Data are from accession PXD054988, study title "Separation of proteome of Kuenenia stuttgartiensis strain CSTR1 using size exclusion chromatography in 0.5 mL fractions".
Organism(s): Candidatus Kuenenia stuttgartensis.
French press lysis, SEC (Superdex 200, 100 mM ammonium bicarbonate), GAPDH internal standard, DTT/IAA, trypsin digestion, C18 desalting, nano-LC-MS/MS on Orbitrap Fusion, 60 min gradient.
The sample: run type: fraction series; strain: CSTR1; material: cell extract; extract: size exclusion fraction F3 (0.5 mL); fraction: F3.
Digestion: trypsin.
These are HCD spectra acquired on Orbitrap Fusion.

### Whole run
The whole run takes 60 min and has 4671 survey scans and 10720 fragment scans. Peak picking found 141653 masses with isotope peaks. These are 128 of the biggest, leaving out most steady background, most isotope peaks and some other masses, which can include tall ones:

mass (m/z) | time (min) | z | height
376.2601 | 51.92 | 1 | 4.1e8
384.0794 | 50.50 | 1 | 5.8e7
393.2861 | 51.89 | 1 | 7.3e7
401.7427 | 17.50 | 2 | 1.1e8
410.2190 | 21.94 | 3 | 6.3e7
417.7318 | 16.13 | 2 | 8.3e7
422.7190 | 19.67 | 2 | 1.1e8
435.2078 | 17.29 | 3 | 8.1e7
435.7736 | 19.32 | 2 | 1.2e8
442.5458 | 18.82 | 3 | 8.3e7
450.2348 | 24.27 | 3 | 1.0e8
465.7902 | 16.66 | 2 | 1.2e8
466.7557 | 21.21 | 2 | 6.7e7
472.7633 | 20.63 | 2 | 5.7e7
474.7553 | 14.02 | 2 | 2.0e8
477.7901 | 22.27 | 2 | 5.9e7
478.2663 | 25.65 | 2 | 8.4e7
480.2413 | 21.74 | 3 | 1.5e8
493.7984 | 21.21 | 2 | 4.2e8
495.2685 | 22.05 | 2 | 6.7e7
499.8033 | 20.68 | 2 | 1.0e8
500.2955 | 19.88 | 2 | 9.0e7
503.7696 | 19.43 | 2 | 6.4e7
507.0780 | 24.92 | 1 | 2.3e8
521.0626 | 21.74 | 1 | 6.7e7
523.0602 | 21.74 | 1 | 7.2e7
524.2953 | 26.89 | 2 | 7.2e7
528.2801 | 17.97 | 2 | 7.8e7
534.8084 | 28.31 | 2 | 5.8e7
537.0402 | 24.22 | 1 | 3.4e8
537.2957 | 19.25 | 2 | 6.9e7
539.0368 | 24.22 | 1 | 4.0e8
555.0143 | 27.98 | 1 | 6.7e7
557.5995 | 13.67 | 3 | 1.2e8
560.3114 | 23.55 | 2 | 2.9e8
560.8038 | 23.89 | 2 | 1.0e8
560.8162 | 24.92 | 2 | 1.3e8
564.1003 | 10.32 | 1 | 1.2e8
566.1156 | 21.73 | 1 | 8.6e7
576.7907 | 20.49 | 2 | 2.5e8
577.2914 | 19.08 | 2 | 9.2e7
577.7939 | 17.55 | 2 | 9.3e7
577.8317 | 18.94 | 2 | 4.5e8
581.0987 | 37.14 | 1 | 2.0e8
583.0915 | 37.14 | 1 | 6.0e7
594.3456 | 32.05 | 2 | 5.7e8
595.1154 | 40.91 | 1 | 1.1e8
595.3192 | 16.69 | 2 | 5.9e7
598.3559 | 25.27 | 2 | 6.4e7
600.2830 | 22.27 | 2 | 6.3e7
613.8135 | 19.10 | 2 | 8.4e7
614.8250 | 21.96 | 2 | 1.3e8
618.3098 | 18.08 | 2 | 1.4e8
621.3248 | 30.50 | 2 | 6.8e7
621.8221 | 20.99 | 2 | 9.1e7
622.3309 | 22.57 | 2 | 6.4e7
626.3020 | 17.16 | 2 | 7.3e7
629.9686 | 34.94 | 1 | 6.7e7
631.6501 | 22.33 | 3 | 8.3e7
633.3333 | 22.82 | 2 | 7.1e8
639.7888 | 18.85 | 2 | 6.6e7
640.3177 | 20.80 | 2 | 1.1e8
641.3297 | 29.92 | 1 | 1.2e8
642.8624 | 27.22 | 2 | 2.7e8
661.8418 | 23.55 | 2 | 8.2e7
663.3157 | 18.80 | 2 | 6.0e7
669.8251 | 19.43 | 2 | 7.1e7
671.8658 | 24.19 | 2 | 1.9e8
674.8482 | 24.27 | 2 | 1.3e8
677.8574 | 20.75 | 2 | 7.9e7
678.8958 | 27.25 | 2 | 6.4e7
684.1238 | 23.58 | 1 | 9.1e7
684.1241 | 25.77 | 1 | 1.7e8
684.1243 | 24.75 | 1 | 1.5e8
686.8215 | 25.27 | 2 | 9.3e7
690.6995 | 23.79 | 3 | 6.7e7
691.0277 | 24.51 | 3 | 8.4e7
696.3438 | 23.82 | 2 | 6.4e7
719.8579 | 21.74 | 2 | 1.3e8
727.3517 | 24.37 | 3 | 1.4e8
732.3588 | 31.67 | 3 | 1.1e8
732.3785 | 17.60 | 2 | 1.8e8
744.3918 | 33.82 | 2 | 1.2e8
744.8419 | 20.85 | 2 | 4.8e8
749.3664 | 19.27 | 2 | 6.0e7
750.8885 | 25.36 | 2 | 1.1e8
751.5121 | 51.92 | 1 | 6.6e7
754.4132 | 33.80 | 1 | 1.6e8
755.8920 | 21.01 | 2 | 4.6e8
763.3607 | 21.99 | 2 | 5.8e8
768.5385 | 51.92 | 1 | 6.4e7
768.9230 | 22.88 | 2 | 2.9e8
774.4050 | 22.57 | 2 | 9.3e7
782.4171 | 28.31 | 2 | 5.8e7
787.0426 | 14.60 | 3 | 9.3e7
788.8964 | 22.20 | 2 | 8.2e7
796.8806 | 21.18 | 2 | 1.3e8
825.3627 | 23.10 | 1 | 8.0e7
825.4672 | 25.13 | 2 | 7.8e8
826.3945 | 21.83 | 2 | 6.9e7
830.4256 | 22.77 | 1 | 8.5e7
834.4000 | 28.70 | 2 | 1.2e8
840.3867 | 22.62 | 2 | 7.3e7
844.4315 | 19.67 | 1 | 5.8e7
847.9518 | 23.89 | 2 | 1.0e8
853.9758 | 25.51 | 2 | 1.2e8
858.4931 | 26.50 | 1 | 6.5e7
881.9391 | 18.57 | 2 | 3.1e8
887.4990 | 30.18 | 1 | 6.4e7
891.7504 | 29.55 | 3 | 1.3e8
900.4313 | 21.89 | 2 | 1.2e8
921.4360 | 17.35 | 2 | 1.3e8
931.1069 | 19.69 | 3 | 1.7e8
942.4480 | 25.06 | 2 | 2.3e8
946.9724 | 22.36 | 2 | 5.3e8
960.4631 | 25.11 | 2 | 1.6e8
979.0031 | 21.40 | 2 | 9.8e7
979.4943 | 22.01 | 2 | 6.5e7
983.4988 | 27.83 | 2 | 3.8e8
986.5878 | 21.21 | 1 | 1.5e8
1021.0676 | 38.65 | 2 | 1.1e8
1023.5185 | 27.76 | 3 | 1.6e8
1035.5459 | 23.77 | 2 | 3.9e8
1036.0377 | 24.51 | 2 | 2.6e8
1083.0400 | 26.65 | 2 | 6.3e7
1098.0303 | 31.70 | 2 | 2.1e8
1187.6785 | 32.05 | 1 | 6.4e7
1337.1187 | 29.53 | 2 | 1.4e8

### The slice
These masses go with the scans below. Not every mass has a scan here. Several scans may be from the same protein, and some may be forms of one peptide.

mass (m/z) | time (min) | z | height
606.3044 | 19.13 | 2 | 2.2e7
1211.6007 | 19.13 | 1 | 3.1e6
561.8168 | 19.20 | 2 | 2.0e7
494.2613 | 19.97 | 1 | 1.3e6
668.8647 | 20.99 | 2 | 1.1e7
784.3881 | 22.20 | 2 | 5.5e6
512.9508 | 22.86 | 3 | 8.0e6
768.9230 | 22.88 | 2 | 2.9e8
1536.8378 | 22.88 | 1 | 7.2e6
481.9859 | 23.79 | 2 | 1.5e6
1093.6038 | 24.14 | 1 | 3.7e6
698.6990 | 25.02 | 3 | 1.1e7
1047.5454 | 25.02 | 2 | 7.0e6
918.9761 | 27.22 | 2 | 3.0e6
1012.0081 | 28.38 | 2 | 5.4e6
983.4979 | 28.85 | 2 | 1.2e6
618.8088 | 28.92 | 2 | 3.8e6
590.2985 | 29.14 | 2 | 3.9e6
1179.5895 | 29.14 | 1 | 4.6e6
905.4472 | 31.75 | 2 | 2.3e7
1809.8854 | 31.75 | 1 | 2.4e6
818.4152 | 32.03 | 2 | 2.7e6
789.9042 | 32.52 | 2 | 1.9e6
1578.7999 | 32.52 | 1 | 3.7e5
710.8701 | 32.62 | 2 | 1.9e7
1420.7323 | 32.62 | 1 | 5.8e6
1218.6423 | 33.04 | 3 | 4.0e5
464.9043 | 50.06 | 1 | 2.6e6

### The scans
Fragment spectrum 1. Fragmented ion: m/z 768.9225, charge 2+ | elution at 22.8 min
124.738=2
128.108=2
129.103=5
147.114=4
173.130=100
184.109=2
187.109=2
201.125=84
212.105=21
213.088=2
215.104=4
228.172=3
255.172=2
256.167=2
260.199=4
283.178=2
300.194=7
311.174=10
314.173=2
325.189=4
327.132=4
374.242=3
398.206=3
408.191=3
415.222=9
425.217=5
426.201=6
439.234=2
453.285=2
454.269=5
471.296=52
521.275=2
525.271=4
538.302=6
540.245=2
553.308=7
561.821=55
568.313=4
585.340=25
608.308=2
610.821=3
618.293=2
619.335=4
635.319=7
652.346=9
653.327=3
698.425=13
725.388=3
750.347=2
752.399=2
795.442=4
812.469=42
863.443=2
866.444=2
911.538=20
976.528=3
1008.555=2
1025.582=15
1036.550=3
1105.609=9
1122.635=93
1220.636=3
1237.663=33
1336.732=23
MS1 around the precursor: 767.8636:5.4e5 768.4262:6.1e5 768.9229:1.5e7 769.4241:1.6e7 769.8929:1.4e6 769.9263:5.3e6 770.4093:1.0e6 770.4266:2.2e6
Marked peaks: y1+ = 147.11, y2+ = 260.20, y3+ = 374.24, y4+ = 471.30, y5+ = 585.34, y6+ = 698.43, y7+ = 812.47, y8+ = 911.54, y9+ = 1025.58, y10+ = 1122.64, y10++ = 561.82, y11+ = 1237.66, y11++ = 619.34, y12+ = 1336.73, b2+ = 201.13, b3+ = 300.19, b4+ = 415.22, b7+ = 725.39, y1-H2O+ = 129.10, y4-H2O+ = 453.29, y4-NH3+ = 454.27, y5-NH3+ = 568.31, y7-NH3+ = 795.44, y9-NH3+ = 1008.56, y10-NH3+ = 1105.61, y10-NH3++ = 553.31, y11-NH3+ = 1220.64, y11-NH3++ = 610.82, b6-H2O+ = 608.31, a2+ = 173.13, int PN-CO = 184.11, int VD-CO = 187.11, int PN = 212.11, int DP = 213.09, int VD = 215.10, int PNV = 311.17, int VVD = 314.17, int LNP = 325.19, int DPN = 327.13, int PNVN = 425.22, int VDPN = 426.20, int NLNP = 439.23, int PNVNL = 538.30, int PNVNLN = 652.35
Top candidate: TVVDPNVNLNPNLK
Posterior probability: 0.99
Alternatives: none found
From: S-layer protein (KsCSTR_09970, A0A6G7GLF5, Kuenenia stuttgartiensis)

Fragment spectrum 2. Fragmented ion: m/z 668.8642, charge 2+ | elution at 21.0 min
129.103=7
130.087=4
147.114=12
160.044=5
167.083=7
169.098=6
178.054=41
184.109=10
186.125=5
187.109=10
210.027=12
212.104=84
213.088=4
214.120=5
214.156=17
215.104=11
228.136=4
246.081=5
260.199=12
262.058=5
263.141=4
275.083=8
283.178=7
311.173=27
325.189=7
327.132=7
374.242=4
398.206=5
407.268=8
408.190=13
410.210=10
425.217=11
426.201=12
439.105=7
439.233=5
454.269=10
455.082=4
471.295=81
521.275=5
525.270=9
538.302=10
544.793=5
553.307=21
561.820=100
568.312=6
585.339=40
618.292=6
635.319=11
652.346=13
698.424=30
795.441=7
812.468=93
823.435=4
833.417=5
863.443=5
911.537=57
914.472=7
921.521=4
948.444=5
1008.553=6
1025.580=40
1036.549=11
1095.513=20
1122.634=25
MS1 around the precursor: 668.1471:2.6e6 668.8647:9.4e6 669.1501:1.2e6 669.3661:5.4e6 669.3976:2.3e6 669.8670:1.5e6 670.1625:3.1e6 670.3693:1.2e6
Relative to scan 1, the neutral mass is about 200.12 Da lighter. Recurring here: that scan's y4+, y5+, y6+, y7+, y8+, y9+, y10+ and y10++. Shifted by that mass: scan 1's b4+ to 215.10 (b2+ here), b7+ to 525.27 (b5+ here).
Marked peaks: y1+ = 147.11, y2+ = 260.20, y3+ = 374.24, y4+ = 471.30, y5+ = 585.34, y6+ = 698.42, y7+ = 812.47, y8+ = 911.54, y9+ = 1025.58, y10+ = 1122.63, y10++ = 561.82, b2+ = 215.10, b4+ = 426.20, b5+ = 525.27, y1-H2O+ = 129.10, y1-NH3+ = 130.09, y4-NH3+ = 454.27, y5-NH3+ = 568.31, y7-NH3+ = 795.44, y9-NH3+ = 1008.55, y10-NH3++ = 553.31, b4-H2O+ = 408.19, a2+ = 187.11, a4+ = 398.21, int PN-CO = 184.11, int NV-CO = 186.13, int PN = 212.10, int DP = 213.09, int NV = 214.12, int NL = 228.14, int PNV = 311.17, int LNP = 325.19, int DPN = 327.13, int PNVN = 425.22, int NLNP = 439.23, int PNVNL = 538.30, int PNVNLN = 652.35
Top candidate: VDPNVNLNPNLK
Posterior probability: 0.99
Alternatives: none found
From: S-layer protein (KsCSTR_09970, A0A6G7GLF5, Kuenenia stuttgartiensis)

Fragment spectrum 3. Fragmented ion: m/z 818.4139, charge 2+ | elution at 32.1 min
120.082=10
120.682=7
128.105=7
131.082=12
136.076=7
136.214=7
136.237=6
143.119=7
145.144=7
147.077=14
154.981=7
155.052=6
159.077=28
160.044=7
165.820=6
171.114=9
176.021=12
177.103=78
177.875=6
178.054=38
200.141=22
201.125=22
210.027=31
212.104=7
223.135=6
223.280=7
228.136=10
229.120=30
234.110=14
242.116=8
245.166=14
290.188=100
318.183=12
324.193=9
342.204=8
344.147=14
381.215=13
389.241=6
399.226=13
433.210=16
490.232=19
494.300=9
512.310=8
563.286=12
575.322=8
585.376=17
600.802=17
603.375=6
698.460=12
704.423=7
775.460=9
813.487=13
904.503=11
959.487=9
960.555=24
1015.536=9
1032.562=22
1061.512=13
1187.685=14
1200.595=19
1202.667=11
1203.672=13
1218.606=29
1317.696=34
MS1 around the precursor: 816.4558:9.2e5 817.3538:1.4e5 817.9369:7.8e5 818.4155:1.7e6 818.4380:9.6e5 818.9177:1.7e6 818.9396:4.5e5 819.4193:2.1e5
Marked peaks: y2+ = 147.08, y3+ = 234.11, b2+ = 229.12, b3+ = 342.20, b4+ = 399.23, b5+ = 512.31, b9+ = 959.49, b12+ = 1218.61, b3-H2O+ = 324.19, b4-H2O+ = 381.22, b5-H2O+ = 494.30, b12-H2O+ = 1200.60, a2+ = 201.13, F immonium = 120.08
Top candidate: EVIGLQDGFTTGLASAG
Posterior probability: 0.99
Alternatives: none found
From: S-layer protein (KsCSTR_09970, A0A6G7GLF5, Kuenenia stuttgartiensis)

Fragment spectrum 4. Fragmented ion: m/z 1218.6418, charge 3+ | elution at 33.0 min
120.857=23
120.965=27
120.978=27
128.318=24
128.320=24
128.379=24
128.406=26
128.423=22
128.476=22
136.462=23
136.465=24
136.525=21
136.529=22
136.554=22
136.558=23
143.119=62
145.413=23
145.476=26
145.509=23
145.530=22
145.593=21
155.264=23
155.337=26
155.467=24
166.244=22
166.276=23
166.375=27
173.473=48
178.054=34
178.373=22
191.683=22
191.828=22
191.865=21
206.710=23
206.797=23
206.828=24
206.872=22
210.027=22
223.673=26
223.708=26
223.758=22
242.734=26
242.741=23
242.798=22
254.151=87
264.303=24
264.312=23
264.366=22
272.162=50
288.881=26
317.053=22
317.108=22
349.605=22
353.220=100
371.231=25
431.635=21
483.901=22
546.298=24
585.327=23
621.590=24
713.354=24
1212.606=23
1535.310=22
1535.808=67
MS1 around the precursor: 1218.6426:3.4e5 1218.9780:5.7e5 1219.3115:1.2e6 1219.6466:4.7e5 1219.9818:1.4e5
Marked peaks: none made
Top candidate: not identified

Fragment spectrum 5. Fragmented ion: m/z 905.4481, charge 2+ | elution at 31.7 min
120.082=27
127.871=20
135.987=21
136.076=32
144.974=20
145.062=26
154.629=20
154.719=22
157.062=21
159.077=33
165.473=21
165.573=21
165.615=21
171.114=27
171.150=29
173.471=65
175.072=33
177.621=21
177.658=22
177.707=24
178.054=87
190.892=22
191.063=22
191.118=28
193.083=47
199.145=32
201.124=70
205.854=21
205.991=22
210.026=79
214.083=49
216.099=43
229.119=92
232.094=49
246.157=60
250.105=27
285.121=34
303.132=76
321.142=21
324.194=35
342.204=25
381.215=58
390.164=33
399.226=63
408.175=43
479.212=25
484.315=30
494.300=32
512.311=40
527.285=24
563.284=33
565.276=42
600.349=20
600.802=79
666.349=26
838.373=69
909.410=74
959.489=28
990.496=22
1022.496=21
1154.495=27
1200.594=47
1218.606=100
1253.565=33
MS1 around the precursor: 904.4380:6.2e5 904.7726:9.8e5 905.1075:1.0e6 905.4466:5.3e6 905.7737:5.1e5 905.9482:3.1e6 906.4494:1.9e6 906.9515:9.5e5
Compared with scan 3, the neutral mass is about 174.07 Da heavier. Recurring here: that scan's b2+, b3+, b4+, b5+, b9+ and b12+. Shifted by that mass: that scan's y2+ to 321.14 (y4+ here), y3+ to 408.18 (y5+ here).
Marked peaks: y2+ = 193.08, y3+ = 250.11, y4+ = 321.14, y5+ = 408.18, y6+ = 479.21, b2+ = 229.12, b3+ = 342.20, b4+ = 399.23, b5+ = 512.31, b9+ = 959.49, b12+ = 1218.61, y2-H2O+ = 175.07, y3-H2O+ = 232.09, y4-H2O+ = 303.13, y5-H2O+ = 390.16, b3-H2O+ = 324.19, b4-H2O+ = 381.22, b5-H2O+ = 494.30, b12-H2O+ = 1200.59, a2+ = 201.12, a5+ = 484.32, int SAG = 216.10, F immonium = 120.08
Top candidate: EVIGLQDGFTTGLASAGSS
Posterior probability: 0.99
Alternatives: none found
From: S-layer protein (KsCSTR_09970, A0A6G7GLF5, Kuenenia stuttgartiensis)

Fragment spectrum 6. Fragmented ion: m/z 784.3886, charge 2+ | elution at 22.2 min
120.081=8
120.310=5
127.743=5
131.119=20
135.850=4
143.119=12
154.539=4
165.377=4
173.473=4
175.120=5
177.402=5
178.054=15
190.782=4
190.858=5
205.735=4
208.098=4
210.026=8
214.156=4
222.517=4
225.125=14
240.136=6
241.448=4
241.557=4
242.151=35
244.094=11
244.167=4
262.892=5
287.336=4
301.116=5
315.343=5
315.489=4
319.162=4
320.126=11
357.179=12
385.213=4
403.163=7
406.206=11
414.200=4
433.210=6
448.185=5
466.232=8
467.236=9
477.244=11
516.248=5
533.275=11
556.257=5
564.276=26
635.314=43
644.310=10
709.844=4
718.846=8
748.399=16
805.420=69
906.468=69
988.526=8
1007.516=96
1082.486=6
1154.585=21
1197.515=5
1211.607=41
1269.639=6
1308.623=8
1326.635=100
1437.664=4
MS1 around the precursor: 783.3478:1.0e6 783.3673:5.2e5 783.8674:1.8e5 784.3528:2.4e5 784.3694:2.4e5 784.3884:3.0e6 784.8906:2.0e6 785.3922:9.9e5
Marked peaks: y1+ = 175.12, y4+ = 406.21, y5+ = 477.24, y6+ = 564.28, y7+ = 635.31, y8+ = 748.40, y9+ = 805.42, y10+ = 906.47, y11+ = 1007.52, y12+ = 1154.59, y13+ = 1211.61, y14+ = 1326.64, b2+ = 242.15, b3+ = 357.18, b4+ = 414.20, y14-H2O+ = 1308.62, y15-NH3+ = 1437.66, y15-H2O++ = 718.85, b2-NH3+ = 225.13, b6-H2O+ = 644.31, a2+ = 214.16, int QD = 244.09, int QDG = 301.12, int DGF = 320.13, int QDGF = 448.19, F immonium = 120.08
Top candidate: LQDGFTTGLASAGSSR
Posterior probability: 0.99
Alternatives: none found
From: S-layer protein (KsCSTR_09970, A0A6G7GLF5, Kuenenia stuttgartiensis)

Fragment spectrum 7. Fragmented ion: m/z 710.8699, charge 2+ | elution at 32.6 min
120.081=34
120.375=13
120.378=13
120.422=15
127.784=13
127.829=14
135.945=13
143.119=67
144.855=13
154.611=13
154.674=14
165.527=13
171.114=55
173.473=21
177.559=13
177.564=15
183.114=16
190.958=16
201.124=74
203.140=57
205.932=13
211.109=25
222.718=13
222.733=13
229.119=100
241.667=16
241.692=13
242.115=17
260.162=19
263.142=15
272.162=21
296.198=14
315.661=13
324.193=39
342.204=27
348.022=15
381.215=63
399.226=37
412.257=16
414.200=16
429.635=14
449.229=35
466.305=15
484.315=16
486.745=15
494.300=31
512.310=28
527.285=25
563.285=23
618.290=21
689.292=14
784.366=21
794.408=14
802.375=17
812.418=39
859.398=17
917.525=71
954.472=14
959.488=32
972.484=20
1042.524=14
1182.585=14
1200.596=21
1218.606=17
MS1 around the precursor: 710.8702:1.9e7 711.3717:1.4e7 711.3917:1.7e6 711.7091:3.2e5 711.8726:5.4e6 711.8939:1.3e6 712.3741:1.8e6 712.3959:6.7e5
Against scan 3, the neutral mass is about 215.09 Da lighter. Recurring here: scan 3's b2+, b3+, b4+, b5+, b9+ and b12+.
Marked peaks: y2+ = 203.14, y3+ = 260.16, b2+ = 229.12, b3+ = 342.20, b4+ = 399.23, b5+ = 512.31, b8+ = 812.42, b9+ = 959.49, b12+ = 1218.61, b2-H2O+ = 211.11, b3-H2O+ = 324.19, b4-H2O+ = 381.22, b5-H2O+ = 494.30, b8-H2O+ = 794.41, b10-H2O+ = 1042.52, b12-H2O+ = 1200.60, a2+ = 201.12, a5+ = 484.32, int IG-CO = 143.12, int IG = 171.11, int TGL = 272.16, int IGLQ = 412.26, int GLQD = 414.20, F immonium = 120.08
Top candidate: EVIGLQDGFTTGLA
Posterior probability: 0.99
Alternatives: none found
From: S-layer protein (KsCSTR_09970, A0A6G7GLF5, Kuenenia stuttgartiensis)

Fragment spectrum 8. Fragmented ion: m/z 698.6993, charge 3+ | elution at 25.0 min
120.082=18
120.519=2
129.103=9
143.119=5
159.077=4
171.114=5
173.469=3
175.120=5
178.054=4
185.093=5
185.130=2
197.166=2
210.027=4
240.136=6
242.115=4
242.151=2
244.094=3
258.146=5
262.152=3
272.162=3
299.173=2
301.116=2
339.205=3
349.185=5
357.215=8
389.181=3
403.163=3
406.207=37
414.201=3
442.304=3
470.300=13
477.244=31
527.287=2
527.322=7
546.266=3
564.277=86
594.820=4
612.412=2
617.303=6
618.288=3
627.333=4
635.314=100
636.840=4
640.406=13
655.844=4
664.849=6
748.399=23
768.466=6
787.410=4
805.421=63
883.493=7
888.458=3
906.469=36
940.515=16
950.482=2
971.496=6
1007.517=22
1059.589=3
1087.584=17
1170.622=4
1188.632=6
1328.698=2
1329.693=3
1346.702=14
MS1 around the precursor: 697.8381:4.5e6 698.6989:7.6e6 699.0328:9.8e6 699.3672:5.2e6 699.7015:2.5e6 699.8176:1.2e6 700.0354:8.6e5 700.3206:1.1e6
Compared with scan 6, this peptide measures about 526.31 Da heavier. Recurring here: scan 6's y4+, y5+, y6+, y7+, y8+, y9+, y10+ and y11+. Shifted by that mass: that scan's b2+ to 768.47 (b7+ here), b3+ to 883.49 (b8+ here), b4+ to 940.52 (b9+ here).
Marked peaks: y1+ = 175.12, y2+ = 262.15, y3+ = 349.19, y4+ = 406.21, y5+ = 477.24, y6+ = 564.28, y7+ = 635.31, y8+ = 748.40, y9+ = 805.42, y10+ = 906.47, y11+ = 1007.52, b2+ = 258.15, b3+ = 357.22, b4+ = 470.30, b5+ = 527.32, b6+ = 640.41, b7+ = 768.47, b8+ = 883.49, b9+ = 940.52, b10+ = 1087.58, b11+ = 1188.63, b11++ = 594.82, b13+ = 1346.70, y4-NH3+ = 389.18, y6-H2O+ = 546.27, y7-H2O+ = 617.30, y7-NH3+ = 618.29, y9-H2O+ = 787.41, y10-H2O+ = 888.46, b2-H2O+ = 240.14, b3-H2O+ = 339.21, b11-H2O+ = 1170.62, b13-H2O+ = 1328.70, b13-H2O++ = 664.85, a4+ = 442.30, a6+ = 612.41, a10+ = 1059.59, int IG-CO = 143.12, int TG = 159.08, int IG = 171.11, int LA = 185.13, int LQ = 242.15, int QD = 244.09, int TGL = 272.16, int GLQ = 299.17, int QDG = 301.12, int GLQD = 414.20, F immonium = 120.08, b13-H2O+ isotope = 1329.69
Top candidate: KEVIGLQDGFTTGLASAGSSR
Posterior probability: 0.99
Alternatives: none found
From: S-layer protein (KsCSTR_09970, A0A6G7GLF5, Kuenenia stuttgartiensis)

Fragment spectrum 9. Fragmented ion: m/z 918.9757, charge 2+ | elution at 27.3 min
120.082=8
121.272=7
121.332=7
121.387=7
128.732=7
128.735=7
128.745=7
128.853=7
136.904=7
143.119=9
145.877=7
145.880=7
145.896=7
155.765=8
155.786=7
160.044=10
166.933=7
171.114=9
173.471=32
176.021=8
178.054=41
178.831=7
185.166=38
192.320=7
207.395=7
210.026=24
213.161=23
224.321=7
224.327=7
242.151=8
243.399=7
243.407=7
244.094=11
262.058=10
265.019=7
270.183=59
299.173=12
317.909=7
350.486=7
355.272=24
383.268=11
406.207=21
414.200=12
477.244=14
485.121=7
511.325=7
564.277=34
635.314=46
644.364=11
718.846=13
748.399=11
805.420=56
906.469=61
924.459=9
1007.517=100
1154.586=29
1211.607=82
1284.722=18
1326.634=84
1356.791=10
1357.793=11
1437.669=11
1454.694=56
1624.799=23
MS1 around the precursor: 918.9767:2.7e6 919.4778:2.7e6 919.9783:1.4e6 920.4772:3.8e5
Compared with scan 8, this peptide measures about 257.14 Da lighter. The peaks in common include that scan's y4+, y5+, y6+, y7+, y8+, y9+, y10+ and y11+. Moved by the same mass: that scan's b4+ to 213.16 (b2+ here), b5+ to 270.18 (b3+ here), b6+ to 383.27 (b4+ here), b7+ to 511.33 (b5+ here).
Marked peaks: y4+ = 406.21, y5+ = 477.24, y6+ = 564.28, y7+ = 635.31, y8+ = 748.40, y9+ = 805.42, y10+ = 906.47, y11+ = 1007.52, y12+ = 1154.59, y13+ = 1211.61, y14+ = 1326.63, y15+ = 1454.69, y17+ = 1624.80, b2+ = 213.16, b3+ = 270.18, b4+ = 383.27, b5+ = 511.33, y15-NH3+ = 1437.67, y15-H2O++ = 718.85, a2+ = 185.17, a4+ = 355.27, int IG-CO = 143.12, int IG = 171.11, int LQ = 242.15, int QD = 244.09, int GLQ = 299.17, int GLQD = 414.20, F immonium = 120.08
Top candidate: VIGLQDGFTTGLASAGSSR
Posterior probability: 0.99
Alternatives: none found
From: S-layer protein (KsCSTR_09970, A0A6G7GLF5, Kuenenia stuttgartiensis)

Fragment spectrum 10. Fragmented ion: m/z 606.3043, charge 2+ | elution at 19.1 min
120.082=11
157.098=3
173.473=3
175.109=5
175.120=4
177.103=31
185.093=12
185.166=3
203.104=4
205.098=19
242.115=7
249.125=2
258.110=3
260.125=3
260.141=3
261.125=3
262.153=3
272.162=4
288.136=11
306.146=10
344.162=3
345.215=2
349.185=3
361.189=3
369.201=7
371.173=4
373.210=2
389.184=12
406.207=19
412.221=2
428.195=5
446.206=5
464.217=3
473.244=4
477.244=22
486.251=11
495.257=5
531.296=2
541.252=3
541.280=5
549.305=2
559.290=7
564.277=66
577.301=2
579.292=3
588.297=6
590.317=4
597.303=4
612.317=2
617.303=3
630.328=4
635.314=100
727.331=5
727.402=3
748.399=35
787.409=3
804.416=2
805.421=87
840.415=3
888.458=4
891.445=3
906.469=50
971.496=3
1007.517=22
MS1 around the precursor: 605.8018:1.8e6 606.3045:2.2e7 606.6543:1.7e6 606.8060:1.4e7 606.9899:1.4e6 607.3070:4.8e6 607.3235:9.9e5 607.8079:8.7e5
Relative to scan 6, the neutral mass is about 356.17 Da lighter. The peaks in common include scan 6's y4+, y5+, y6+, y7+, y8+, y9+, y10+ and y11+.
Marked peaks: y1+ = 175.12, y2+ = 262.15, y3+ = 349.19, y4+ = 406.21, y5+ = 477.24, y6+ = 564.28, y7+ = 635.31, y8+ = 748.40, y9+ = 805.42, y10+ = 906.47, y11+ = 1007.52, b2+ = 205.10, b3+ = 306.15, b5+ = 464.22, b6+ = 577.30, y7-H2O+ = 617.30, y9-H2O+ = 787.41, y10-H2O+ = 888.46, y11-H2O++ = 495.26, b3-H2O+ = 288.14, b4-H2O+ = 389.18, b5-H2O+ = 446.21, b6-H2O+ = 559.29, b7-H2O+ = 630.33, a2+ = 177.10, a6+ = 549.31, prec-H2O++ = 597.30, int TT-CO = 175.11, int TT-H2O = 185.09, int TT = 203.10, int TTG-H2O = 242.12, int FT = 249.13, int TTG = 260.13, int TGL = 272.16, int TTGL = 373.21, F immonium = 120.08
Top candidate: GFTTGLASAGSSR
Posterior probability: 0.99
Alternatives: none found
From: S-layer protein (KsCSTR_09970, A0A6G7GLF5, Kuenenia stuttgartiensis)

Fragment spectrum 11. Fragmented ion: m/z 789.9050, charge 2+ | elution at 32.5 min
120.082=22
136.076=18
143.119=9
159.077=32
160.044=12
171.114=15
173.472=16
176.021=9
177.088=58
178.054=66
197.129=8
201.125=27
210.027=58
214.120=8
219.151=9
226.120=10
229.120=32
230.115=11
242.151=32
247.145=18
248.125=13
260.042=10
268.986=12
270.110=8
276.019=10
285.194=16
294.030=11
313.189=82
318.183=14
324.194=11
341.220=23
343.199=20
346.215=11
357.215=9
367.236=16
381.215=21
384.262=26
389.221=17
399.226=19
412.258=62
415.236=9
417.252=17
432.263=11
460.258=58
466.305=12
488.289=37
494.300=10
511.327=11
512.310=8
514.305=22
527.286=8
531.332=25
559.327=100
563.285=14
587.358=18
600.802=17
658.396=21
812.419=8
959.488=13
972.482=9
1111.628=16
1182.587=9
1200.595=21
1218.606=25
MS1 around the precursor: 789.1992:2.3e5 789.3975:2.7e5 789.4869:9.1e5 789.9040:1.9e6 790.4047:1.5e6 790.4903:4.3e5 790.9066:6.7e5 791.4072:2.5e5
Relative to scan 3, the neutral mass is about 57.02 Da lighter. The peaks in common include that scan's b2+, b4+, b5+, b9+ and b12+. Shifted by that mass: scan 3's y3+ to 177.09 (y2+ here).
Marked peaks: y2+ = 177.09, y3+ = 248.13, b2+ = 229.12, b4+ = 399.23, b5+ = 512.31, b8+ = 812.42, b9+ = 959.49, b12+ = 1218.61, y2-H2O+ = 159.08, y3-H2O+ = 230.12, y4-H2O+ = 343.20, b3-H2O+ = 324.19, b4-H2O+ = 381.22, b5-H2O+ = 494.30, b12-H2O+ = 1200.60, a2+ = 201.13, int GLA = 242.15, int IGLQ = 412.26, F immonium = 120.08
Top candidate: EVIGLQDGFTTGLASA
Posterior probability: 0.99
Alternatives: none found
From: S-layer protein (KsCSTR_09970, A0A6G7GLF5, Kuenenia stuttgartiensis)

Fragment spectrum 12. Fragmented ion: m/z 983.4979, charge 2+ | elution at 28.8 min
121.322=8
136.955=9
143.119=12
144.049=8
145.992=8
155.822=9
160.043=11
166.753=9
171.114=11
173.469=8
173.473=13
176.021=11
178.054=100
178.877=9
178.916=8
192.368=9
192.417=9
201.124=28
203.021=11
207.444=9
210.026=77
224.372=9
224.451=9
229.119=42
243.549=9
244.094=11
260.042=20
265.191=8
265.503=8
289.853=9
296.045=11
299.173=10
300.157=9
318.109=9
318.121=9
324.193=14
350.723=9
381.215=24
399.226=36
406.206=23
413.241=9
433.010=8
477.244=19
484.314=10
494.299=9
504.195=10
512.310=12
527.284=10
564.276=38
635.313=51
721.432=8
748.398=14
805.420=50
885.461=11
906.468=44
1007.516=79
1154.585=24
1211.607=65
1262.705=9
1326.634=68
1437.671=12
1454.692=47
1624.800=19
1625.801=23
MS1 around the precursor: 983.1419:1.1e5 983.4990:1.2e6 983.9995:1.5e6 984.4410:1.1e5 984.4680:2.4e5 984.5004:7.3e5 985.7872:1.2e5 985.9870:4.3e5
Compared with scan 8, the neutral mass is about 128.09 Da lighter. The peaks in common include that scan's y4+, y5+, y6+, y7+, y8+, y9+, y10+ and y11+. Shifted by that mass: scan 8's b3+ to 229.12 (b2+ here), b5+ to 399.23 (b4+ here), b6+ to 512.31 (b5+ here).
Marked peaks: y4+ = 406.21, y5+ = 477.24, y6+ = 564.28, y7+ = 635.31, y8+ = 748.40, y9+ = 805.42, y10+ = 906.47, y11+ = 1007.52, y12+ = 1154.59, y13+ = 1211.61, y14+ = 1326.63, y15+ = 1454.69, y17+ = 1624.80, b2+ = 229.12, b4+ = 399.23, b5+ = 512.31, y15-NH3+ = 1437.67, b3-H2O+ = 324.19, b4-H2O+ = 381.22, b5-H2O+ = 494.30, a2+ = 201.12, a5+ = 484.31, int IG-CO = 143.12, int IG = 171.11, int QD = 244.09, int GLQ = 299.17, y17+ isotope = 1625.80
Top candidate: EVIGLQDGFTTGLASAGSSR
Posterior probability: 0.99
Alternatives: none found
From: S-layer protein (KsCSTR_09970, A0A6G7GLF5, Kuenenia stuttgartiensis)

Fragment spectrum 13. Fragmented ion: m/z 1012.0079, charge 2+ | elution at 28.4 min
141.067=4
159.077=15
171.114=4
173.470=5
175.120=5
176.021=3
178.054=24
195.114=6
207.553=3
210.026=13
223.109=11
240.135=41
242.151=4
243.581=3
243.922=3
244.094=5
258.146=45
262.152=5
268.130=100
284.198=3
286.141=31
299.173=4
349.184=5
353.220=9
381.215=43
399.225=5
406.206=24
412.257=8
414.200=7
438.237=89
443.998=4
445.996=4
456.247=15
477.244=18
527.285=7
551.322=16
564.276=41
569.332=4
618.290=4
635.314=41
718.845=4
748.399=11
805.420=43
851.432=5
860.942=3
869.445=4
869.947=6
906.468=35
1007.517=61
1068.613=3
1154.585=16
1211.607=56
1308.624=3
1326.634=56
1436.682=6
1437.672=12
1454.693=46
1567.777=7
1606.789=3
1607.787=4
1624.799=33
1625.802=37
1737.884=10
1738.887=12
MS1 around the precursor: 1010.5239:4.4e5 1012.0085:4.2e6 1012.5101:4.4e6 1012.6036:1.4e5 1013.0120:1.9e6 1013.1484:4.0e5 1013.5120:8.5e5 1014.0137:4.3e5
Marked peaks: y1+ = 175.12, y2+ = 262.15, y3+ = 349.18, y4+ = 406.21, y5+ = 477.24, y6+ = 564.28, y7+ = 635.31, y8+ = 748.40, y9+ = 805.42, y10+ = 906.47, y11+ = 1007.52, y12+ = 1154.59, y13+ = 1211.61, y14+ = 1326.63, y15+ = 1454.69, y16+ = 1567.78, y17+ = 1624.80, y18+ = 1737.88, b2+ = 286.14, b3+ = 399.23, b4+ = 456.25, b5+ = 569.33, b8+ = 869.45, y7-NH3+ = 618.29, y14-H2O+ = 1308.62, y15-H2O+ = 1436.68, y15-NH3+ = 1437.67, y15-H2O++ = 718.85, y17-H2O+ = 1606.79, y17-NH3+ = 1607.79, b2-H2O+ = 268.13, b3-H2O+ = 381.22, b4-H2O+ = 438.24, b5-H2O+ = 551.32, b8-H2O+ = 851.43, a1+ = 159.08, a2+ = 258.15, int IG = 171.11, int LQ = 242.15, int QD = 244.09, int IGL = 284.20, int GLQ = 299.17, int IGLQ = 412.26, int GLQD = 414.20, y17+ isotope = 1625.80, y18+ isotope = 1738.89
Top candidate: E(+57.02)VIGLQDGFTTGLASAGSSR
Posterior probability: 0.25
Alternatives: (+57.02)-EVIGLQDGFTTGLASAGSSR, 0.20
Localization is not certain.
From: S-layer protein (KsCSTR_09970, A0A6G7GLF5, Kuenenia stuttgartiensis), if the peptide is right

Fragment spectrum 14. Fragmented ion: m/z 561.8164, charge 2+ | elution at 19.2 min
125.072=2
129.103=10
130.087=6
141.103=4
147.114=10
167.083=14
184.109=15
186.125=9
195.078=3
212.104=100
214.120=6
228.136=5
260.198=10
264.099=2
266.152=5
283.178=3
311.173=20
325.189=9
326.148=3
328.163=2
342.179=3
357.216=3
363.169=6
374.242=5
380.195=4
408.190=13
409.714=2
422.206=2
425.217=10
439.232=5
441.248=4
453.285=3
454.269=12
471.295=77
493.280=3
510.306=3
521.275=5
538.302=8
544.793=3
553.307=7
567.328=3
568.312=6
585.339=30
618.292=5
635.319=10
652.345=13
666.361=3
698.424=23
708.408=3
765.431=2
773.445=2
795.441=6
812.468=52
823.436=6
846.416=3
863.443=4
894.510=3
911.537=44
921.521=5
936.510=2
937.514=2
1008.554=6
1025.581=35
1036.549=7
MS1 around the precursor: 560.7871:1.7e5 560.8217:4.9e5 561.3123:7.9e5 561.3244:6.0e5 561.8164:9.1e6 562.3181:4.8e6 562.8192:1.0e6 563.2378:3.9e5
Against scan 2, this peptide measures about 214.10 Da lighter. Shared peaks include scan 2's y2+, y3+, y4+, y5+, y6+, y7+, y8+ and y9+. Moved by the same mass: scan 2's b4+ to 212.10 (b2+ here), b5+ to 311.17 (b3+ here).
Marked peaks: y1+ = 147.11, y2+ = 260.20, y3+ = 374.24, y4+ = 471.30, y5+ = 585.34, y6+ = 698.42, y7+ = 812.47, y8+ = 911.54, y9+ = 1025.58, b2+ = 212.10, b3+ = 311.17, b4+ = 425.22, b5+ = 538.30, b6+ = 652.35, b8+ = 863.44, y1-H2O+ = 129.10, y1-NH3+ = 130.09, y3-NH3+ = 357.22, y4-H2O+ = 453.29, y4-NH3+ = 454.27, y5-NH3+ = 568.31, y7-NH3+ = 795.44, y8-NH3+ = 894.51, y9-NH3+ = 1008.55, b2-NH3+ = 195.08, b4-NH3+ = 408.19, b5-NH3+ = 521.28, b6-NH3+ = 635.32, b8-NH3+ = 846.42, a2+ = 184.11, a3+ = 283.18, a5+ = 510.31, prec-NH3++ = 553.31, int NV-CO = 186.13, int NV = 214.12, int NL = 228.14, int LNP = 325.19, int NPN = 326.15, int NVN = 328.16, int NLN = 342.18, int NLNP = 439.23, int NVNL = 441.25
Top candidate: PNVNLNPNLK
Posterior probability: 0.99
Alternatives: none found
From: S-layer protein (KsCSTR_09970, A0A6G7GLF5, Kuenenia stuttgartiensis)

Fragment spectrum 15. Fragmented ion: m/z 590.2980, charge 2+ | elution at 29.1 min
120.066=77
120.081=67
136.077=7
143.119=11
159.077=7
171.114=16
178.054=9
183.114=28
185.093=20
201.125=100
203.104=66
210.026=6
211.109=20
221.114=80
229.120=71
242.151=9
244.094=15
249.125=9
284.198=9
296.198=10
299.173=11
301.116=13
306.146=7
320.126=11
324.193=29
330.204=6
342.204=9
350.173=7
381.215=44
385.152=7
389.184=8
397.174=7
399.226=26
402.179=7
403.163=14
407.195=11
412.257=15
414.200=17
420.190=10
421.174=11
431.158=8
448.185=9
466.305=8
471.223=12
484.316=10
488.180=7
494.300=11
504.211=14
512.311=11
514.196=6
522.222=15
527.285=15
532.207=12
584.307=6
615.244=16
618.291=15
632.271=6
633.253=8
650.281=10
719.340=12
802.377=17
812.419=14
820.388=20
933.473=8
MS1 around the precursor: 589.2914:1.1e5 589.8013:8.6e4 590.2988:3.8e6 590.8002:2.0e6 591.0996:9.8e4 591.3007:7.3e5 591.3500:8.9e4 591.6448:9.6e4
Against scan 7, the neutral mass is about 241.14 Da lighter. Shared peaks include scan 7's b2+, b3+, b4+, b5+ and b8+.
Marked peaks: y1+ = 120.07, y2+ = 221.11, b2+ = 229.12, b3+ = 342.20, b4+ = 399.23, b5+ = 512.31, b8+ = 812.42, y2-H2O+ = 203.10, y3-H2O+ = 350.17, y4-H2O+ = 407.20, y5-H2O+ = 522.22, y6-H2O+ = 650.28, y8-H2O+ = 820.39, y9-H2O+ = 933.47, b2-H2O+ = 211.11, b3-H2O+ = 324.19, b4-H2O+ = 381.22, b5-H2O+ = 494.30, a2+ = 201.13, a5+ = 484.32, int IG-CO = 143.12, int IG = 171.11, int LQ = 242.15, int QD = 244.09, int FT = 249.13, int IGL = 284.20, int GLQ = 299.17, int QDG = 301.12, int GFT = 306.15, int DGF = 320.13, int IGLQ = 412.26, int GLQD = 414.20, int DGFT = 421.17, int QDGF = 448.19, F immonium = 120.08
Top candidate: EVIGLQDGFTT
Posterior probability: 0.99
Alternatives: none found
From: S-layer protein (KsCSTR_09970, A0A6G7GLF5, Kuenenia stuttgartiensis)

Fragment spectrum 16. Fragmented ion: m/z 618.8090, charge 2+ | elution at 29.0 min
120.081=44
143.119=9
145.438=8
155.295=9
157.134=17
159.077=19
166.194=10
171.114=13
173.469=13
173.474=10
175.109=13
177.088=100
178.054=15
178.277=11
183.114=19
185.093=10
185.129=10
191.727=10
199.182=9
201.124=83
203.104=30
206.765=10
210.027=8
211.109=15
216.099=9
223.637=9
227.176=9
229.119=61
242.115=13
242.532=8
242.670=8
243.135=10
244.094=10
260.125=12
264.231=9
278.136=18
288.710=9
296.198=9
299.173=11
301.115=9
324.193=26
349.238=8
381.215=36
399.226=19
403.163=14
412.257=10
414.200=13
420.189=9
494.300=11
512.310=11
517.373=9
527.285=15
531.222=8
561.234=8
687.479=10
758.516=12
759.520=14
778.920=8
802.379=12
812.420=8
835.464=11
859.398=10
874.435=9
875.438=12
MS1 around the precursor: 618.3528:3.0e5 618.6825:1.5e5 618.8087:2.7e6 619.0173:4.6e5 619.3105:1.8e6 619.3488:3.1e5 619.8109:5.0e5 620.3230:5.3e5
Compared with scan 15, this peptide measures about 57.02 Da heavier. Recurring here: scan 15's b2+, b4+, b5+ and b8+. Shifted by that mass: that scan's y1+ to 177.09 (y2+ here), y2+ to 278.14 (y3+ here).
Marked peaks: y2+ = 177.09, y3+ = 278.14, b2+ = 229.12, b4+ = 399.23, b5+ = 512.31, b8+ = 812.42, y2-H2O+ = 159.08, y3-H2O+ = 260.13, b2-H2O+ = 211.11, b3-H2O+ = 324.19, b4-H2O+ = 381.22, b5-H2O+ = 494.30, a2+ = 201.12, int IG-CO = 143.12, int IG = 171.11, int TT-CO = 175.11, int TT-H2O = 185.09, int TT = 203.10, int QD-CO = 216.10, int QD = 244.09, int GLQ = 299.17, int QDG = 301.12, int IGLQ = 412.26, int GLQD = 414.20, F immonium = 120.08
Top candidate: EVIGLQDGFTTG
Posterior probability: 0.99
Alternatives: none found
From: S-layer protein (KsCSTR_09970, A0A6G7GLF5, Kuenenia stuttgartiensis)

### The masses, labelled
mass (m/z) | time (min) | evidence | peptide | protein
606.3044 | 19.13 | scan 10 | GFTTGLASAGSSR | S-layer protein (A0A6G7GLF5)
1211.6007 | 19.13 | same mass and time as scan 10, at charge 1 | GFTTGLASAGSSR | S-layer protein (A0A6G7GLF5)
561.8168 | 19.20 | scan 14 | PNVNLNPNLK | S-layer protein (A0A6G7GLF5)
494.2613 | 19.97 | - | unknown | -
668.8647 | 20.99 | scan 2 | VDPNVNLNPNLK | S-layer protein (A0A6G7GLF5)
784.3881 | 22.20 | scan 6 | LQDGFTTGLASAGSSR | S-layer protein (A0A6G7GLF5)
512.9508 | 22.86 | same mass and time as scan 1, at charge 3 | TVVDPNVNLNPNLK | S-layer protein (A0A6G7GLF5)
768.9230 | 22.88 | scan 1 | TVVDPNVNLNPNLK | S-layer protein (A0A6G7GLF5)
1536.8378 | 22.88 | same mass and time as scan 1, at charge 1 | TVVDPNVNLNPNLK | S-layer protein (A0A6G7GLF5)
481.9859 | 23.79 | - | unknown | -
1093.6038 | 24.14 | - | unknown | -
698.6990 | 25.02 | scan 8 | KEVIGLQDGFTTGLASAGSSR | S-layer protein (A0A6G7GLF5)
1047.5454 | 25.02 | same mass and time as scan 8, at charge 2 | KEVIGLQDGFTTGLASAGSSR | S-layer protein (A0A6G7GLF5)
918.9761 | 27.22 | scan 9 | VIGLQDGFTTGLASAGSSR | S-layer protein (A0A6G7GLF5)
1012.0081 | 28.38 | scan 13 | E(+57.02)VIGLQDGFTTGLASAGSSR (only a guess) | S-layer protein (A0A6G7GLF5), if the peptide is right
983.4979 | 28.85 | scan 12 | EVIGLQDGFTTGLASAGSSR | S-layer protein (A0A6G7GLF5)
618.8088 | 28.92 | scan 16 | EVIGLQDGFTTG | S-layer protein (A0A6G7GLF5)
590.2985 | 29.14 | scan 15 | EVIGLQDGFTT | S-layer protein (A0A6G7GLF5)
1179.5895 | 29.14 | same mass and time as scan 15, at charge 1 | EVIGLQDGFTT | S-layer protein (A0A6G7GLF5)
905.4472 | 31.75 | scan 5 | EVIGLQDGFTTGLASAGSS | S-layer protein (A0A6G7GLF5)
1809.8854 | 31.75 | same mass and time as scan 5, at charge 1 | EVIGLQDGFTTGLASAGSS | S-layer protein (A0A6G7GLF5)
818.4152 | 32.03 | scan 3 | EVIGLQDGFTTGLASAG | S-layer protein (A0A6G7GLF5)
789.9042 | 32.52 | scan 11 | EVIGLQDGFTTGLASA | S-layer protein (A0A6G7GLF5)
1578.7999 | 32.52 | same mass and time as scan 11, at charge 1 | EVIGLQDGFTTGLASA | S-layer protein (A0A6G7GLF5)
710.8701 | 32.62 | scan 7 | EVIGLQDGFTTGLA | S-layer protein (A0A6G7GLF5)
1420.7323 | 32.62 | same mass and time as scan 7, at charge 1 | EVIGLQDGFTTGLA | S-layer protein (A0A6G7GLF5)
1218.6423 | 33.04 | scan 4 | unknown | -
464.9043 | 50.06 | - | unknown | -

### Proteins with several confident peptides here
- Scans 1, 2, 3, 5, 6, 7, 8, 9, 10, 11, 12, 14, 15 and 16: 14 peptides of S-layer protein (KsCSTR_09970, A0A6G7GLF5, Kuenenia stuttgartiensis). These scans cover residues 220-253 of its 1563 residues. Scan 13 may belong here too.